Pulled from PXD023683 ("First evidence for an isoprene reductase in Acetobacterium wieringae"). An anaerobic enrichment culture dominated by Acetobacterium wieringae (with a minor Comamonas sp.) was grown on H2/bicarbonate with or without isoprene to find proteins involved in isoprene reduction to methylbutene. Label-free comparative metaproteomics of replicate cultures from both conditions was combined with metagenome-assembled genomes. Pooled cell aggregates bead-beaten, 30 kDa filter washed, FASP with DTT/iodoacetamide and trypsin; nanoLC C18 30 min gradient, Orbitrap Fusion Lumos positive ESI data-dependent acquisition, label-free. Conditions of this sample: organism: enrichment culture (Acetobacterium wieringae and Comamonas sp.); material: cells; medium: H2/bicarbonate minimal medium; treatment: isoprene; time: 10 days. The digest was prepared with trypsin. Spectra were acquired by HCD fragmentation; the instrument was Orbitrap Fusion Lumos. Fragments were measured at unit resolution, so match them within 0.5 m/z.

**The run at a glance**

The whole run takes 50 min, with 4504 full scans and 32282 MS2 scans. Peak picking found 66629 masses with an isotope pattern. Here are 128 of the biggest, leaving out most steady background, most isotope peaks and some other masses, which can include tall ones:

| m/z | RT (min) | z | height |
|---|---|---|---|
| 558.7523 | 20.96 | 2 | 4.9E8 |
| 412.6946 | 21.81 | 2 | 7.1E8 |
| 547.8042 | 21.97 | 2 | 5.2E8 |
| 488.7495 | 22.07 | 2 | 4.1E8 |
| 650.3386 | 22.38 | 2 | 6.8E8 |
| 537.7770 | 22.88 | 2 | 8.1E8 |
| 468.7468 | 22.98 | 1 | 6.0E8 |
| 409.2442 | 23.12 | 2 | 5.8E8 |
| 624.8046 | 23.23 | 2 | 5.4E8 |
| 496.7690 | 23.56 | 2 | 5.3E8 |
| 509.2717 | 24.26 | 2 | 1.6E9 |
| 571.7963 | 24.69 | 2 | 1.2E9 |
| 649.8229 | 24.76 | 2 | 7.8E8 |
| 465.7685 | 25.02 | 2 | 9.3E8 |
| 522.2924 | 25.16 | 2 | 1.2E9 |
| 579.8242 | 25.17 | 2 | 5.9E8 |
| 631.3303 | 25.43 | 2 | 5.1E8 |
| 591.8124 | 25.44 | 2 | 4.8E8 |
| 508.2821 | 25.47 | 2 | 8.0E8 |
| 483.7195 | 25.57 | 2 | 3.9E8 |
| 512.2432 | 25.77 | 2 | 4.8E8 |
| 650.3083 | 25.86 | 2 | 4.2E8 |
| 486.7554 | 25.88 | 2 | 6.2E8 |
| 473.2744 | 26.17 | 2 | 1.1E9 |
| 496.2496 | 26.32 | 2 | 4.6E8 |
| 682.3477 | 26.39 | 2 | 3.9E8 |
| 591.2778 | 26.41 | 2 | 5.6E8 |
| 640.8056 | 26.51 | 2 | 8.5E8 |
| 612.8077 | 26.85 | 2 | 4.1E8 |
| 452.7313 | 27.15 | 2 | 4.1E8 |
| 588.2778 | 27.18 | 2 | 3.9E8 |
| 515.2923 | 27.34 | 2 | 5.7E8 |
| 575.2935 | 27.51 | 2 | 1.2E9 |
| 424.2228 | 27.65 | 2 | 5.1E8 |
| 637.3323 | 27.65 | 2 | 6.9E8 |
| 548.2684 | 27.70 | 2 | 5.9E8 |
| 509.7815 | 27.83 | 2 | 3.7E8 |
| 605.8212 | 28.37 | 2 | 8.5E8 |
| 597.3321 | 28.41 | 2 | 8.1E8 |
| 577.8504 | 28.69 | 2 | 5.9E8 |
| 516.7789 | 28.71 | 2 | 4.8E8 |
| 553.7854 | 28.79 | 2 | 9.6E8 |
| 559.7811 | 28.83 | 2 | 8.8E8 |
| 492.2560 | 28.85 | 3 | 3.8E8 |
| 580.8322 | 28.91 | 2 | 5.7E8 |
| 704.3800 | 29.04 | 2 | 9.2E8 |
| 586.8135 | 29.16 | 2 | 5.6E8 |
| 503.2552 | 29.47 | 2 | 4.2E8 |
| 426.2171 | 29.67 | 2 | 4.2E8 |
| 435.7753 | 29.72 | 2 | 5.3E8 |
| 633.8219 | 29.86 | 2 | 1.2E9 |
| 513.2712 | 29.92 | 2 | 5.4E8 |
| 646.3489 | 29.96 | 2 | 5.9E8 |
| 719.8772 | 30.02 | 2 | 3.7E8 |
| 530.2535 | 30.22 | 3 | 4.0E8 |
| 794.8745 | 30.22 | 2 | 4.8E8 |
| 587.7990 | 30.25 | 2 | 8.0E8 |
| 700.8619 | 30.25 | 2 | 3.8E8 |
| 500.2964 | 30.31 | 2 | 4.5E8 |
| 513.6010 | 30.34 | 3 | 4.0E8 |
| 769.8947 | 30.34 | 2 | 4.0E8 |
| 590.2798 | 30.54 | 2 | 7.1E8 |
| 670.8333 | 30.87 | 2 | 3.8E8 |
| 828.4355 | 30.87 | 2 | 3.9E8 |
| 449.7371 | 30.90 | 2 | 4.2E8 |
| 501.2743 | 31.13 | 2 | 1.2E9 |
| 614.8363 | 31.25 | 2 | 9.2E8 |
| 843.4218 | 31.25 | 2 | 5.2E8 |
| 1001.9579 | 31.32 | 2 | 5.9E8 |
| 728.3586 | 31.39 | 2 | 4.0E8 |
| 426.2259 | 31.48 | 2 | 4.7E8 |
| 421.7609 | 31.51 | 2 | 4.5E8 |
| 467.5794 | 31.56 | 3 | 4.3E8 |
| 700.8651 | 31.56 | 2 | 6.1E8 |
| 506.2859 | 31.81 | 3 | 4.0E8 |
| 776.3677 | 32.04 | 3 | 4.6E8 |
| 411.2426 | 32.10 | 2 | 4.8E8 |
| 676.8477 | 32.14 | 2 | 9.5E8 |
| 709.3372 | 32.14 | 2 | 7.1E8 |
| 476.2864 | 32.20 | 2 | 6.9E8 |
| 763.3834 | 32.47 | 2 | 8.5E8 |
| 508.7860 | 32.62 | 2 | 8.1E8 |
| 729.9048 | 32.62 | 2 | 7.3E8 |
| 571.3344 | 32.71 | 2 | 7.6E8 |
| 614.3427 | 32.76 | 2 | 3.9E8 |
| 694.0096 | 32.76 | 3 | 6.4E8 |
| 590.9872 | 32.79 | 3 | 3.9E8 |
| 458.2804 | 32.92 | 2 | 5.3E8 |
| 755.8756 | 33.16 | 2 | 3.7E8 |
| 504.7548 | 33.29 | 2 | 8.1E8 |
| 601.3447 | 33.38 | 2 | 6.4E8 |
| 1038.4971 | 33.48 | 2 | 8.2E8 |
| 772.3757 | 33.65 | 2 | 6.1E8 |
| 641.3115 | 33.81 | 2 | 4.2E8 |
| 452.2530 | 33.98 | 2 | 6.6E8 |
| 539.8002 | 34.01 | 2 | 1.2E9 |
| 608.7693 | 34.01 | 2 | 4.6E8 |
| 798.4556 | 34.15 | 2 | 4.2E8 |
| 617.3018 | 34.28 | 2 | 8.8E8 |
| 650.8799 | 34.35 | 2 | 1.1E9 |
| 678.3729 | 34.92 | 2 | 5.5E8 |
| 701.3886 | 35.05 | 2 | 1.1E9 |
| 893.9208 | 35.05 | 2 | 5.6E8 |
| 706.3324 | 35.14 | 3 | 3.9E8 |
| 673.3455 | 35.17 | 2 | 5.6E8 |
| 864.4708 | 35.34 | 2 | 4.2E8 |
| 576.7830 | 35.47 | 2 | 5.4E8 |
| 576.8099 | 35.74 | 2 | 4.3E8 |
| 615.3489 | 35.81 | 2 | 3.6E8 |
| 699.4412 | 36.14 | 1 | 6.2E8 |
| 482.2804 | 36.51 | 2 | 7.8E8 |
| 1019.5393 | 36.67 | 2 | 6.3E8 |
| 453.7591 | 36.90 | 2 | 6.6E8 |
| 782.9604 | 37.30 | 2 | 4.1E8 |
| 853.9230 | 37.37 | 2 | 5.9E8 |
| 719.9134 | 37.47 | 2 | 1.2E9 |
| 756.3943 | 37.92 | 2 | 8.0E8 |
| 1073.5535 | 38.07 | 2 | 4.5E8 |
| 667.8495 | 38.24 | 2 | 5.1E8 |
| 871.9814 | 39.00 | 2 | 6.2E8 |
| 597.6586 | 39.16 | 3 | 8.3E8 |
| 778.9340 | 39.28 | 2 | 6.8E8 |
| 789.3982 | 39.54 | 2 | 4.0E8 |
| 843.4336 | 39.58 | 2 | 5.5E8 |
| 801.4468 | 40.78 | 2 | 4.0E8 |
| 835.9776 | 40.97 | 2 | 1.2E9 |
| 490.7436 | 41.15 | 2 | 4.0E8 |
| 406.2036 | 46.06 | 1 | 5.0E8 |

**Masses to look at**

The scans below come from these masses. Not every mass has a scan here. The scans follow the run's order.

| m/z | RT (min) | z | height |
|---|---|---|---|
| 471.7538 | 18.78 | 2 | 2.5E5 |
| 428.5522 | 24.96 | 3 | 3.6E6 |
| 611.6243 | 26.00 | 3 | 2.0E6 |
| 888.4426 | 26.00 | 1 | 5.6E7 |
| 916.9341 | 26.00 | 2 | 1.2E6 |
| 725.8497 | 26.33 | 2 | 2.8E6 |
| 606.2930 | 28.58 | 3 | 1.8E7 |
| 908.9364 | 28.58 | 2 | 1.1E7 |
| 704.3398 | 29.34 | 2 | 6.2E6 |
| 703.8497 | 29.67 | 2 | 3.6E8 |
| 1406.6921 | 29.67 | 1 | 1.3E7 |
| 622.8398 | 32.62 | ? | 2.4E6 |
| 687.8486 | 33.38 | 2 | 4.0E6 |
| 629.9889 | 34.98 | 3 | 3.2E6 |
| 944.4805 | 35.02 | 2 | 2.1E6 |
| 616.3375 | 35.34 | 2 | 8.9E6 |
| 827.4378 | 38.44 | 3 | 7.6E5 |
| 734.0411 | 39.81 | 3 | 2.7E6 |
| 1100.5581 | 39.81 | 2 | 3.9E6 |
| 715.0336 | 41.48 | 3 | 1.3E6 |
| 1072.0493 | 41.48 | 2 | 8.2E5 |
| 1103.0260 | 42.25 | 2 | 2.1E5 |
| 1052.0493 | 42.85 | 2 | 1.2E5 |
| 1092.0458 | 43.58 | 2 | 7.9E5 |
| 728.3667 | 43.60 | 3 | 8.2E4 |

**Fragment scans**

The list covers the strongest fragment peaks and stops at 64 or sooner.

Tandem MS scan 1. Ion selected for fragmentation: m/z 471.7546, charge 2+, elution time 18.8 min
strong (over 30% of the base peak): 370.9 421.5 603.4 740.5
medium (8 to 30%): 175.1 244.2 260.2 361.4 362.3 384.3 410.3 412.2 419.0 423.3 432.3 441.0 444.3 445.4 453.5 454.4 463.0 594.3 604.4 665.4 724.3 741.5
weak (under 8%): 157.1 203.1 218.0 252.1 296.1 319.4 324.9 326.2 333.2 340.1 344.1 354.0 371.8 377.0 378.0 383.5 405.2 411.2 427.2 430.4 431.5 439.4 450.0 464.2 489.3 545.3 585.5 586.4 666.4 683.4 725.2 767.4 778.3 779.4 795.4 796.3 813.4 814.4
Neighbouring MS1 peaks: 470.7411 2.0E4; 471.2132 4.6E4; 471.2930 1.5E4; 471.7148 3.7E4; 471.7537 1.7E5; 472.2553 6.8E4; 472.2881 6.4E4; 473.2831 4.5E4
Peptide call: TTHNQTLK (confidence 99%)
Interpreted peaks: 175.1 = a2 | 203.1 = b2 | 260.2 = y2 | 340.1 = b3 | 361.4 = y3 | 370.9 = y6^2 | 421.5 = y7^2 | 454.4 = b4 | 463.0 = prec-H2O^2 | 489.3 = y4 | 603.4 = y5 | 604.4 = y5+i | 665.4 = b6-H2O | 683.4 = b6 | 740.5 = y6 | 741.5 = y6+i | 778.3 = b7-H2O

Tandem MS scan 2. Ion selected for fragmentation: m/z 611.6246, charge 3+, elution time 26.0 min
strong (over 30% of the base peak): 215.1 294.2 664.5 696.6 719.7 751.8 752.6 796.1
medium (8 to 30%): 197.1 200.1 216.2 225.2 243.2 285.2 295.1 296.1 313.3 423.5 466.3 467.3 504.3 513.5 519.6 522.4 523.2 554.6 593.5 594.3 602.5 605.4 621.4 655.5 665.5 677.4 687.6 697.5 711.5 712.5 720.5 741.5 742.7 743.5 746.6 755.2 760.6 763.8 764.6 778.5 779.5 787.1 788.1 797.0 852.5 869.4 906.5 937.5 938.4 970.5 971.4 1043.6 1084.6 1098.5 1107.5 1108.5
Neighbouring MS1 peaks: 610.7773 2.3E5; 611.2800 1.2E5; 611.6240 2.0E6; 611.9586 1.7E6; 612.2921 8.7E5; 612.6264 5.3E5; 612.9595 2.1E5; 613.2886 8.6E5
Peptide call: ELAQGNLHTQM(ox)QGDFK (confidence 99%)
Interpreted peaks: 215.1 = a2 | 225.2 = b2-H2O | 243.2 = b2 | 294.2 = y2 | 296.1 = b3-H2O | 466.3 = y4 | 554.6 = y9^2 | 594.3 = y5 | 696.6 = y12^2 | 741.5 = y6 | 760.6 = y13^2 | 796.1 = y14^2 | 869.4 = y7 | 970.5 = y8 | 971.4 = y8+i | 1107.5 = y9 | 1108.5 = y9+i

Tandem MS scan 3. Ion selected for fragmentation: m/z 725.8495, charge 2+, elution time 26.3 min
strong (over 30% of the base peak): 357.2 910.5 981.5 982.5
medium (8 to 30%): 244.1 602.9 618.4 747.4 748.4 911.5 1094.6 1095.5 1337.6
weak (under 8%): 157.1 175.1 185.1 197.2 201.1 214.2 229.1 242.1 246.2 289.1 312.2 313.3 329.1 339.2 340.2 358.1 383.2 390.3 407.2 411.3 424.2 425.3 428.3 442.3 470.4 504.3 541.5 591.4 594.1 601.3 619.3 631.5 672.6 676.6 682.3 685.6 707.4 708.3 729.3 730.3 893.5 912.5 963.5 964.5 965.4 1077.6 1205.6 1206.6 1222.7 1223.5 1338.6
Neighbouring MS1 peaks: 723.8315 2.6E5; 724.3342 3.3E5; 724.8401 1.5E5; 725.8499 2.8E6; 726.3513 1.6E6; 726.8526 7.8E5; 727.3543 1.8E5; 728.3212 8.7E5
Peptide call: IDQIAYENNTNR (confidence 99%)
Interpreted peaks: 157.1 = y1-H2O | 175.1 = y1 | 201.1 = a2 | 229.1 = b2 | 289.1 = y2 | 329.1 = a3 | 339.2 = b3-H2O | 357.2 = b3 | 358.1 = b3+i | 390.3 = y3 | 442.3 = a4 | 470.4 = b4 | 504.3 = y4 | 541.5 = b5 | 601.3 = y5-NH3 | 602.9 = y10-H2O^2 | 618.4 = y5 | 619.3 = y5+i | 729.3 = y6-H2O | 730.3 = y6-NH3 | 747.4 = y6 | 748.4 = y6+i | 893.5 = y7-NH3 | 910.5 = y7 | 911.5 = y7+i | 963.5 = y8-H2O | 964.5 = y8-NH3 | 965.4 = y8-NH3+i | 981.5 = y8 | 982.5 = y8+i | 1077.6 = y9-NH3 | 1094.6 = y9 | 1095.5 = y9+i | 1205.6 = y10-NH3 | 1206.6 = y10-NH3+i | 1222.7 = y10 | 1223.5 = y10+i | 1337.6 = y11 | 1338.6 = y11+i

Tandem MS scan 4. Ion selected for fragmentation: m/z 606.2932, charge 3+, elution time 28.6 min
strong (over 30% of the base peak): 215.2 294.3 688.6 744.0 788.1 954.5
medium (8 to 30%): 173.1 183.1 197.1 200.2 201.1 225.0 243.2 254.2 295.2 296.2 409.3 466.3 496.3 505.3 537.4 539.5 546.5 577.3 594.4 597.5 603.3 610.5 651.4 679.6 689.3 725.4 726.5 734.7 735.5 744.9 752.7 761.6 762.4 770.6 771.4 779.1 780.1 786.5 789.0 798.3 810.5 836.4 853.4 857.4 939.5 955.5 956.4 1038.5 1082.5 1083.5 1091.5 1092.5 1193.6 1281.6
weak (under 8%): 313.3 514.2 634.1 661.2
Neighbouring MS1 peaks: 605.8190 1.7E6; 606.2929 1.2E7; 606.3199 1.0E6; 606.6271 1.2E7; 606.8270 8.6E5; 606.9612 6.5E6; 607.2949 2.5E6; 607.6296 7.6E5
Compared with scan 2, this peptide measures about 15.99 Da lighter. Recurring here: that scan's b2, y2, y4 and y5. Moved by the same mass, divided by the ion's charge: that scan's y6 to 725.4, y7 to 853.4, y8 to 954.5, y9 to 1091.5, y9^2 to 546.5.
Peptide call: ELAQGNLHTQMQGDFK (confidence 99%)
Interpreted peaks: 215.2 = a2 | 243.2 = b2 | 294.3 = y2 | 296.2 = b3-H2O | 409.3 = y3 | 466.3 = y4 | 546.5 = y9^2 | 577.3 = y5-NH3 | 594.4 = y5 | 603.3 = y10^2 or b11-H2O^2 | 688.6 = y12^2 | 725.4 = y6 | 752.7 = y13^2 | 788.1 = y14^2 | 853.4 = y7 | 954.5 = y8 | 955.5 = y8+i | 1091.5 = y9 | 1092.5 = y9+i

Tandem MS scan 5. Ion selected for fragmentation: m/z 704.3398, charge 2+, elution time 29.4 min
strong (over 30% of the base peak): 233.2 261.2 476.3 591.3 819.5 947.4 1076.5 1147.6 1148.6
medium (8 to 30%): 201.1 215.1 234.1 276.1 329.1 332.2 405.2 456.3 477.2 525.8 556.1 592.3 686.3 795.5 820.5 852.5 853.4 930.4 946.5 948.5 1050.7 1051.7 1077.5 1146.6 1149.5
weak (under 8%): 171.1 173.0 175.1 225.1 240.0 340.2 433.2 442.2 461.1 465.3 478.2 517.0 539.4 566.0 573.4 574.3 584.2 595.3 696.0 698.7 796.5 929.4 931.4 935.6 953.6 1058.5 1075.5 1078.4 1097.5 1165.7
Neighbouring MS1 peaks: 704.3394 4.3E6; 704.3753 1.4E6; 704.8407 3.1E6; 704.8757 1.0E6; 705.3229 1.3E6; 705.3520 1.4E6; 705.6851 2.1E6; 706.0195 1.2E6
Peptide call: FIAEQDLN(deam)AETR (confidence 98%)
Interpreted peaks: 175.1 = y1 | 233.2 = a2 | 261.2 = b2 | 276.1 = y2 | 332.2 = b3 | 405.2 = y3 | 433.2 = a4 | 461.1 = b4 | 476.3 = y4 | 477.2 = y4+i | 573.4 = y5-H2O | 591.3 = y5 | 592.3 = y5+i | 686.3 = b6-H2O or y6-H2O | 819.5 = y7 | 820.5 = y7+i | 929.4 = y8-H2O | 930.4 = y8-NH3 | 931.4 = y8-NH3+i | 947.4 = y8 | 948.5 = y8+i | 1058.5 = y9-H2O | 1076.5 = y9 | 1077.5 = y9+i | 1147.6 = y10 | 1148.6 = y10+i

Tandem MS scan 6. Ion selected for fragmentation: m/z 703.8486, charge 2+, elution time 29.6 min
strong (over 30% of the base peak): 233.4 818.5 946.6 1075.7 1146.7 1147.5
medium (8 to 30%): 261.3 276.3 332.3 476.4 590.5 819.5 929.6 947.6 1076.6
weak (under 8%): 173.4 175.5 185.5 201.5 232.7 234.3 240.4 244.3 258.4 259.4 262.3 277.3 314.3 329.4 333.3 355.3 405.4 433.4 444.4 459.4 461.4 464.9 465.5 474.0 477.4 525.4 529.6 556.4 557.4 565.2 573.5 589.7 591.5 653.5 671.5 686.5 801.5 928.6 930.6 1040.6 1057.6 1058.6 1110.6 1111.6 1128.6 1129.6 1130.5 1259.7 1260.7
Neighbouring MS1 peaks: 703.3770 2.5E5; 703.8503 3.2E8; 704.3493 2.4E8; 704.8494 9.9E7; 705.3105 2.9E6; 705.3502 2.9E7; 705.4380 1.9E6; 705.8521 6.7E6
Against scan 5, the neutral mass is about 0.98 Da lighter. Shared peaks include scan 5's b2, b3, b4, y2, y3 and y4.
Peptide call: FIAEQDLNAETR (confidence 99%)
Interpreted peaks: 233.4 = a2 | 244.3 = b2-NH3 | 261.3 = b2 | 276.3 = y2 | 332.3 = b3 | 405.4 = y3 | 444.4 = b4-NH3 | 461.4 = b4 | 464.9 = y8-H2O^2 | 476.4 = y4 | 477.4 = y4+i | 573.5 = y5-NH3 | 590.5 = y5 | 591.5 = y5+i | 818.5 = y7 | 819.5 = y7+i | 928.6 = y8-H2O | 929.6 = y8-NH3 | 930.6 = y8-NH3+i | 946.6 = y8 | 947.6 = y8+i | 1057.6 = y9-H2O | 1075.7 = y9 | 1076.6 = y9+i | 1128.6 = y10-H2O | 1129.6 = y10-NH3 | 1130.5 = y10-NH3+i | 1146.7 = y10 | 1147.5 = y10+i | 1259.7 = y11 | 1260.7 = y11+i

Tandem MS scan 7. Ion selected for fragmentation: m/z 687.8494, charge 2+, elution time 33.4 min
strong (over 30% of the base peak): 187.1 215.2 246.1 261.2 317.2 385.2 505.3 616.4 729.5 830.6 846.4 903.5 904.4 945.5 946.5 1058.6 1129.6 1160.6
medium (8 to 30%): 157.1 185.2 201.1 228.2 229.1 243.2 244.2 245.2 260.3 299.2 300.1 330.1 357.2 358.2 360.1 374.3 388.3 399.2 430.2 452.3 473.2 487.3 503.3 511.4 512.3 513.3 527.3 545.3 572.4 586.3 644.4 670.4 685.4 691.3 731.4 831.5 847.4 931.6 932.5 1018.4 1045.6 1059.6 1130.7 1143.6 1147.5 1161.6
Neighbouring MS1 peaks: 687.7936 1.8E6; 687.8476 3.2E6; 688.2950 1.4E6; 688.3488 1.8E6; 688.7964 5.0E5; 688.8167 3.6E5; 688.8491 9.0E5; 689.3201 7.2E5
Peptide call: MNALVDEDIINK (confidence 99%)
Interpreted peaks: 228.2 = b2-H2O | 229.1 = b2-NH3 | 243.2 = y2-H2O | 246.1 = b2 | 261.2 = y2 | 299.2 = b3-H2O | 317.2 = b3 | 357.2 = y3-NH3 or y6-H2O^2 | 374.3 = y3 | 430.2 = b4 | 473.2 = y8^2 | 487.3 = y4 | 511.4 = b5-H2O | 512.3 = b5-NH3 | 644.4 = b6 | 731.4 = y6 | 846.4 = y7 | 847.4 = y7+i | 945.5 = y8 | 946.5 = y8+i | 1058.6 = y9 | 1059.6 = y9+i | 1129.6 = y10 | 1130.7 = y10+i

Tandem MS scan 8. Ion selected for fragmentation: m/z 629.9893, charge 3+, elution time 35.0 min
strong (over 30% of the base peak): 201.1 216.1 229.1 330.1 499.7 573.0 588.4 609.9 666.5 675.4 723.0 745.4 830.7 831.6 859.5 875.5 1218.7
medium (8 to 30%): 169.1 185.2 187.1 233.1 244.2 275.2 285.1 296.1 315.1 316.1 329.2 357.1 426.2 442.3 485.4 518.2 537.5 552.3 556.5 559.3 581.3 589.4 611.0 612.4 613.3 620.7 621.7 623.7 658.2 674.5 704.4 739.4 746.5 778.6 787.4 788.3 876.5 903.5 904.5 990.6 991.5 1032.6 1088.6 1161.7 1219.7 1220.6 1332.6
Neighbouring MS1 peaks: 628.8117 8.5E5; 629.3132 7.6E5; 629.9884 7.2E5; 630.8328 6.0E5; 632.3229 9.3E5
Peptide call: DLSQIIGEEDLSPTDKK (confidence 99%)
Interpreted peaks: 201.1 = a2 | 229.1 = b2 | 275.2 = y2 | 426.2 = b4-H2O | 581.3 = y10^2 | 588.4 = y5 | 589.4 = y5+i | 609.9 = y11^2 | 666.5 = y12^2 | 675.4 = y6 | 723.0 = y13^2 | 787.4 = y14^2 | 830.7 = y15^2 | 903.5 = y8 | 1032.6 = y9 | 1161.7 = y10 | 1218.7 = y11 | 1219.7 = y11+i

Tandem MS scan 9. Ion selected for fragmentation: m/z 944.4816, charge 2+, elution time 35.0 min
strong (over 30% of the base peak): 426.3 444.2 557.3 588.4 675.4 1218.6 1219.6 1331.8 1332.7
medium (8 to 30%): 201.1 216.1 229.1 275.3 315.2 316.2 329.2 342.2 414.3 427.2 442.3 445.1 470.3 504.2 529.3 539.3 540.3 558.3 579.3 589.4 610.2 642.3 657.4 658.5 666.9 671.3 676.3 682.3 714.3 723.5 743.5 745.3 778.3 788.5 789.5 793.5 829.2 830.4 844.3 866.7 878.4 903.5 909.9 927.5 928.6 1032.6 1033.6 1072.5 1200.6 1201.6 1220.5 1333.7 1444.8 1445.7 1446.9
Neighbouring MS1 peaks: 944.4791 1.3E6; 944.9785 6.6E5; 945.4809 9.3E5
The same neutral mass as scan 8, in a different charge state and at about the same time. Shared peaks include scan 8's b2, y2, y5, y6, y8, y9, y11 and y15^2.
Peptide call: DLSQIIGEEDLSPTDKK (confidence 99%)
Interpreted peaks: 201.1 = a2 | 229.1 = b2 | 275.3 = y2 | 316.2 = b3 | 426.3 = b4-H2O | 444.2 = b4 | 445.1 = b4+i | 529.3 = a5 | 539.3 = b5-H2O | 557.3 = b5 | 558.3 = b5+i | 588.4 = y5 | 657.4 = y6-H2O or y12-H2O^2 | 675.4 = y6 | 676.3 = y6+i | 788.5 = y7 | 830.4 = y15^2 | 903.5 = y8 | 1032.6 = y9 | 1072.5 = a10 | 1200.6 = y11-H2O | 1218.6 = y11 | 1219.6 = y11+i | 1331.8 = y12 | 1444.8 = y13 | 1445.7 = y13+i

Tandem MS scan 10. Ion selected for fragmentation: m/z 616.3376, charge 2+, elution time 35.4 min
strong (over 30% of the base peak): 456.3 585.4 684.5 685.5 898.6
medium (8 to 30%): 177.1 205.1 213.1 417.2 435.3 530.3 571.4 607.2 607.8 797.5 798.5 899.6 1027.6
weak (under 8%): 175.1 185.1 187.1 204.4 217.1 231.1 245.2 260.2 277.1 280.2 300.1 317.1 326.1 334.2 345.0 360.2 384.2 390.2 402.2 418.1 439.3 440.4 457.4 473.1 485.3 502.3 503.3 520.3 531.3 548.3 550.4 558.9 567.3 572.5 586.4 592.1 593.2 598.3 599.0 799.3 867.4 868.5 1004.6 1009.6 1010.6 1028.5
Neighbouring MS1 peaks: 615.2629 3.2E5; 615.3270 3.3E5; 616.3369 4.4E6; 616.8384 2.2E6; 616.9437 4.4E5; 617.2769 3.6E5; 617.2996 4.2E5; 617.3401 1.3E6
Peptide call: GFETIVEPALR (confidence 99%)
Interpreted peaks: 175.1 = y1 | 177.1 = a2 | 187.1 = b2-H2O | 205.1 = b2 | 334.2 = b3 | 417.2 = b4-H2O | 418.1 = b4-H2O+i | 435.3 = b4 | 439.3 = y4-NH3 | 440.4 = y4-NH3+i | 456.3 = y4 | 457.4 = y4+i | 520.3 = a5 | 530.3 = b5-H2O | 531.3 = b5-H2O+i | 548.3 = b5 | 567.3 = y5-H2O | 585.4 = y5 | 586.4 = y5+i | 607.2 = prec-H2O^2 | 684.5 = y6 | 685.5 = y6+i | 797.5 = y7 | 798.5 = y7+i | 898.6 = y8 | 899.6 = y8+i | 1009.6 = y9-H2O | 1027.6 = y9 | 1028.5 = y9+i

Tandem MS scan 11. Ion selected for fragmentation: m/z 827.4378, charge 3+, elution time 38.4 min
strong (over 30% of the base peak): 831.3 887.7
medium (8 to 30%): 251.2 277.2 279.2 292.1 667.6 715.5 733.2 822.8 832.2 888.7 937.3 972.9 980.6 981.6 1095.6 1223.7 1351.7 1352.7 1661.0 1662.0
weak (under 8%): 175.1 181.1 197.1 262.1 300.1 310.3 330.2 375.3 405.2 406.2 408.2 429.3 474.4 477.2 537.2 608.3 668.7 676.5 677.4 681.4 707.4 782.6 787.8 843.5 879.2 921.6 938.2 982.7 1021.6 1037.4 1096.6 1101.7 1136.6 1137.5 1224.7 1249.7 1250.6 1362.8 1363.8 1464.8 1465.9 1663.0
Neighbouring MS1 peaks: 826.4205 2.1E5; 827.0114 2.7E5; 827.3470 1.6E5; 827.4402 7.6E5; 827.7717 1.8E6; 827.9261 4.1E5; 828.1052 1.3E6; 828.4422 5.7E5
Peptide call: MFEEAVLPVLQQDHQQLVISR (confidence 99%)
Interpreted peaks: 175.1 = y1 | 251.2 = a2 | 262.1 = y2 | 279.2 = b2 | 375.3 = y3 | 408.2 = b3 | 474.4 = y4 | 537.2 = b4 | 608.3 = b5 | 667.6 = y11-H2O^2 | 676.5 = y11^2 | 707.4 = b6 | 715.5 = y6 | 733.2 = y12^2 | 782.6 = y13^2 | 831.3 = y14^2 | 843.5 = y7 | 887.7 = y15^2 | 937.3 = y16^2 | 972.9 = y17^2 | 980.6 = y8 | 981.6 = y8+i | 1037.4 = y18^2 | 1095.6 = y9 | 1096.6 = y9+i | 1223.7 = y10 | 1224.7 = y10+i | 1351.7 = y11 | 1352.7 = y11+i | 1464.8 = y12 | 1465.9 = y12+i | 1661.0 = y14 | 1662.0 = y14+i

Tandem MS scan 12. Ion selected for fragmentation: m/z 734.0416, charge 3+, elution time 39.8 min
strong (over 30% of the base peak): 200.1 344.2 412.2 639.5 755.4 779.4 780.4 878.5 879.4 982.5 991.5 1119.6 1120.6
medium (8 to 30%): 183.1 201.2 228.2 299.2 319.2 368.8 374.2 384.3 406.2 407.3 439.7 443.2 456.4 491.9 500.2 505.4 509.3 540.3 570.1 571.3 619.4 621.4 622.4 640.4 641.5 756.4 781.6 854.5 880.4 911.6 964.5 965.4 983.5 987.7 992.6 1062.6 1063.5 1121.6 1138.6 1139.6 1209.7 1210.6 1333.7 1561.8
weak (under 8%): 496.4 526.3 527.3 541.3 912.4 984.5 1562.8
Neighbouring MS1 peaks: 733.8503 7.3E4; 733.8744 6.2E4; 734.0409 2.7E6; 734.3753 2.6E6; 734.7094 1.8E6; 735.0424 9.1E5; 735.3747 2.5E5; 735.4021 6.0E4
Peptide call: QVPSGGLPMDVGAIVC(cam)NVSTAK (confidence 99%)
Interpreted peaks: 200.1 = a2 or y2-H2O | 228.2 = b2 | 319.2 = y3 | 368.8 = b8^2 | 384.3 = a4 | 406.2 = y4 | 407.3 = y4+i | 412.2 = b4 | 439.7 = y8^2 | 491.9 = b10^2 | 496.4 = y9^2 | 505.4 = y5 | 509.3 = b6-NH3 | 526.3 = b6 | 570.1 = b12^2 | 619.4 = y6 | 621.4 = b7-H2O | 639.5 = b7 | 640.4 = b7+i | 779.4 = y7 | 780.4 = y7+i | 878.5 = y8 | 879.4 = y8+i | 964.5 = b10-H2O | 982.5 = b10 | 983.5 = b10+i | 991.5 = y9 | 992.6 = y9+i | 1062.6 = y10 | 1063.5 = y10+i | 1119.6 = y11 | 1120.6 = y11+i | 1138.6 = b12 | 1139.6 = b12+i | 1209.7 = b13 | 1210.6 = b13+i | 1333.7 = y13 | 1561.8 = y15 | 1562.8 = y15+i

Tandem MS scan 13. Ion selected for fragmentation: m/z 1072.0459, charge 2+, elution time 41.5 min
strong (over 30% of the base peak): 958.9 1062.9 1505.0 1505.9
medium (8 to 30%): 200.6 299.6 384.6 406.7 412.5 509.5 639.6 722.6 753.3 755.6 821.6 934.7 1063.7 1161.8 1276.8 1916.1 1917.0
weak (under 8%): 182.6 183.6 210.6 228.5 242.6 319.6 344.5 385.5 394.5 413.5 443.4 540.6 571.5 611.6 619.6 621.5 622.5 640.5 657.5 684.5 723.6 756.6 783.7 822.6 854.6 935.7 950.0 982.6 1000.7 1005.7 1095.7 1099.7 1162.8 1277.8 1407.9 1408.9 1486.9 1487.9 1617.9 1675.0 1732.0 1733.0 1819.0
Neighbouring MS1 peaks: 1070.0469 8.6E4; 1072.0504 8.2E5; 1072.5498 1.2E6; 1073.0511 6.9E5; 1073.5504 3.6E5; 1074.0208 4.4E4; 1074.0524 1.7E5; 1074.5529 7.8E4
Against scan 12, this peptide measures about 57.03 Da lighter. Recurring here: scan 12's b2, b4, b7, b10, y3, y4 and y6. Shifted by that mass: scan 12's y7 to 722.6, y8 to 821.6, y9 to 934.7, y10 to 1005.7, y11 to 1062.9.
Peptide call: QVPSGGLPMDVGAIVCNVSTAK (confidence 99%)
Interpreted peaks: 200.6 = a2 or y2-H2O | 228.5 = b2 | 319.6 = y3 | 384.6 = a4 | 394.5 = b4-H2O | 406.7 = y4 | 412.5 = b4 | 413.5 = b4+i | 509.5 = b6-NH3 | 611.6 = a7 | 619.6 = y6 | 621.5 = b7-H2O | 639.6 = b7 | 722.6 = y7 | 723.6 = y7+i | 753.3 = y15^2 | 821.6 = y8 | 822.6 = y8+i | 934.7 = y9 | 935.7 = y9+i | 958.9 = y20^2 | 982.6 = b10 | 1005.7 = y10 | 1062.9 = y11 | 1063.7 = y11+i | 1161.8 = y12 | 1162.8 = y12+i | 1276.8 = y13 | 1277.8 = y13+i | 1407.9 = y14 | 1408.9 = y14+i | 1486.9 = y15-H2O | 1487.9 = y15-NH3 | 1505.0 = y15 | 1505.9 = y15+i | 1617.9 = y16 | 1675.0 = y17 | 1732.0 = y18 | 1733.0 = y18+i | 1819.0 = y19 | 1916.1 = y20 | 1917.0 = y20+i

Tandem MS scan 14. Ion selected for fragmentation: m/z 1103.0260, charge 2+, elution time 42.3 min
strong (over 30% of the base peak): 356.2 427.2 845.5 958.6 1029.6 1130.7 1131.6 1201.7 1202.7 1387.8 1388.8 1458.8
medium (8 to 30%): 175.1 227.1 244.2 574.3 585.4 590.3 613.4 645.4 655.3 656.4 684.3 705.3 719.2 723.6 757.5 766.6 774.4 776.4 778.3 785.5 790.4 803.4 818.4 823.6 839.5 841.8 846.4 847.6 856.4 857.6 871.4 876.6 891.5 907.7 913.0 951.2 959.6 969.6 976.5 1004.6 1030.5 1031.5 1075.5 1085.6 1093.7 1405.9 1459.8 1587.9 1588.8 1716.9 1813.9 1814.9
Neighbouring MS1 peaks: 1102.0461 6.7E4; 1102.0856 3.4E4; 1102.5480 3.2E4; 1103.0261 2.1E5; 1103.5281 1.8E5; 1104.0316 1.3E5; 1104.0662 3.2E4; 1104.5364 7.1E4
Peptide call: LDYPEEAWATAIAEANAVDR (confidence 99%)
Interpreted peaks: 175.1 = y1 | 574.3 = y5 | 590.3 = a5 | 645.4 = y6 | 774.4 = y7 | 785.5 = y15-H2O^2 | 790.4 = a7 | 818.4 = b7 | 845.5 = y8 | 846.4 = y8+i | 907.7 = y17^2 | 958.6 = y9 | 959.6 = y9+i | 976.5 = a8 | 1004.6 = b8 | 1029.6 = y10 | 1030.5 = y10+i | 1075.5 = b9 | 1130.7 = y11 | 1131.6 = y11+i | 1201.7 = y12 | 1202.7 = y12+i | 1387.8 = y13 | 1388.8 = y13+i | 1458.8 = y14 | 1459.8 = y14+i | 1587.9 = y15 | 1588.8 = y15+i | 1716.9 = y16 | 1813.9 = y17 | 1814.9 = y17+i

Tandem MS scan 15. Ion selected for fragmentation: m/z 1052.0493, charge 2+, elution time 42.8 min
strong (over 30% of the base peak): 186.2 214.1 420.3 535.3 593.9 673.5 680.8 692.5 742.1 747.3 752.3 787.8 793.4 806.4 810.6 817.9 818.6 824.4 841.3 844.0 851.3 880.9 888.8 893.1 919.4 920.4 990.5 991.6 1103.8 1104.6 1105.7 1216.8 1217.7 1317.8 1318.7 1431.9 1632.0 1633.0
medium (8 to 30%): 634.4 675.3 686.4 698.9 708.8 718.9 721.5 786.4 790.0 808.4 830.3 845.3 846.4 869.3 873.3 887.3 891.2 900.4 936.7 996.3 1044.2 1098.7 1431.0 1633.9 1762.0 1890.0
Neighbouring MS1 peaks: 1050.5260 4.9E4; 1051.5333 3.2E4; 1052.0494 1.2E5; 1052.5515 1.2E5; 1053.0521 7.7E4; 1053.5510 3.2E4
Peptide call: NVEEGGSLTILATALVDTGSR (confidence 99%)
Interpreted peaks: 186.2 = a2 | 214.1 = b2 | 420.3 = y4 | 535.3 = y5 | 634.4 = y6 | 747.3 = y7 | 786.4 = b8 | 818.6 = y8 | 869.3 = b9-H2O | 880.9 = y18^2 | 887.3 = b9 | 919.4 = y9 | 920.4 = y9+i | 936.7 = y19-H2O^2 | 990.5 = y10 | 1103.8 = y11 | 1216.8 = y12 | 1217.7 = y12+i | 1317.8 = y13 | 1318.7 = y13+i | 1431.0 = y14 | 1632.0 = y17 | 1890.0 = y19

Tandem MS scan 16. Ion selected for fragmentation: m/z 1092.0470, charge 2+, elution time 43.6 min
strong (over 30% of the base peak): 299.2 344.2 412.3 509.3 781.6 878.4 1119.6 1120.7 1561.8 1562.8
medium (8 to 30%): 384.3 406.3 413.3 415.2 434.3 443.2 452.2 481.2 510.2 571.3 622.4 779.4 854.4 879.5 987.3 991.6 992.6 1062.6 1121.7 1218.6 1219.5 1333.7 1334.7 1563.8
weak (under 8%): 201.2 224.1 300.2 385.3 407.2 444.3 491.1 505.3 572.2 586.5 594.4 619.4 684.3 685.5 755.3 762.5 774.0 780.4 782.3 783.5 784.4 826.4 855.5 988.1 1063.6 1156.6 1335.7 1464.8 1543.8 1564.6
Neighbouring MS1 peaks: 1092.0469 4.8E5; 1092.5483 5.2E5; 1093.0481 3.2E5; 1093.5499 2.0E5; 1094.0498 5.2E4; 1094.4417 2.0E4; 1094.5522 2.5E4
Compared with scan 12, the neutral mass is about 17.02 Da lighter. Shared peaks include scan 12's y6, y7, y8, y9, y10, y11, y13 and y15. Shifted by that mass: scan 12's b6 to 509.3, b7 to 622.4.
Peptide call: (pyro)-QVPSGGLPMDVGAIVC(cam)NVSTAK (confidence 99%)
Interpreted peaks: 201.2 = y2-NH3 | 406.3 = y4 | 407.2 = y4+i | 434.3 = b5-H2O | 452.2 = b5 | 481.2 = a6 | 491.1 = b6-H2O | 505.3 = y5 | 509.3 = b6 | 510.2 = b6+i | 594.4 = a7 | 619.4 = y6 | 622.4 = b7 | 762.5 = y7-NH3 | 779.4 = y7 | 780.4 = y7+i | 781.6 = y15^2 | 878.4 = y8 | 879.5 = y8+i | 987.3 = y20^2 | 991.6 = y9 | 992.6 = y9+i | 1062.6 = y10 | 1063.6 = y10+i | 1119.6 = y11 | 1120.7 = y11+i | 1218.6 = y12 | 1219.5 = y12+i | 1333.7 = y13 | 1334.7 = y13+i | 1464.8 = y14 | 1543.8 = y15-H2O | 1561.8 = y15 | 1562.8 = y15+i

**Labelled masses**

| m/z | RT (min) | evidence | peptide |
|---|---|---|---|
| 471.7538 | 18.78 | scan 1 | TTHNQTLK |
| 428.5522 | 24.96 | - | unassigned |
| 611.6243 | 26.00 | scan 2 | ELAQGNLHTQM(ox)QGDFK |
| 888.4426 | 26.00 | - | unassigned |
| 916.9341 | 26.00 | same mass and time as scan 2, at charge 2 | ELAQGNLHTQM(ox)QGDFK |
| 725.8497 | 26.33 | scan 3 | IDQIAYENNTNR |
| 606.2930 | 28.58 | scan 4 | ELAQGNLHTQMQGDFK |
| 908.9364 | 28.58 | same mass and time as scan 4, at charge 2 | ELAQGNLHTQMQGDFK |
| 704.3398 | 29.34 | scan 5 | FIAEQDLN(deam)AETR |
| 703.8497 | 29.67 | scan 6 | FIAEQDLNAETR |
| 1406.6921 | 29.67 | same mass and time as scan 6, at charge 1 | FIAEQDLNAETR |
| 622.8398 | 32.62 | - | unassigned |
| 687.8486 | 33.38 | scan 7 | MNALVDEDIINK |
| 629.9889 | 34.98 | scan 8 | DLSQIIGEEDLSPTDKK |
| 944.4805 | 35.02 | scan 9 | DLSQIIGEEDLSPTDKK |
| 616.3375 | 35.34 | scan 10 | GFETIVEPALR |
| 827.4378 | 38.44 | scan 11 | MFEEAVLPVLQQDHQQLVISR |
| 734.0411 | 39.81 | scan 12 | QVPSGGLPMDVGAIVC(cam)NVSTAK |
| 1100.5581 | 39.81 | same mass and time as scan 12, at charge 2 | QVPSGGLPMDVGAIVC(cam)NVSTAK |
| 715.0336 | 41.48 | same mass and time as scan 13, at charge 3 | QVPSGGLPMDVGAIVCNVSTAK |
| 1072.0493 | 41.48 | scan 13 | QVPSGGLPMDVGAIVCNVSTAK |
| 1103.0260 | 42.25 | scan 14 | LDYPEEAWATAIAEANAVDR |
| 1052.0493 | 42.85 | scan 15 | NVEEGGSLTILATALVDTGSR |
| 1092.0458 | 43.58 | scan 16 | (pyro)-QVPSGGLPMDVGAIVC(cam)NVSTAK |
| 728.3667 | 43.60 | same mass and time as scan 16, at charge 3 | (pyro)-QVPSGGLPMDVGAIVC(cam)NVSTAK |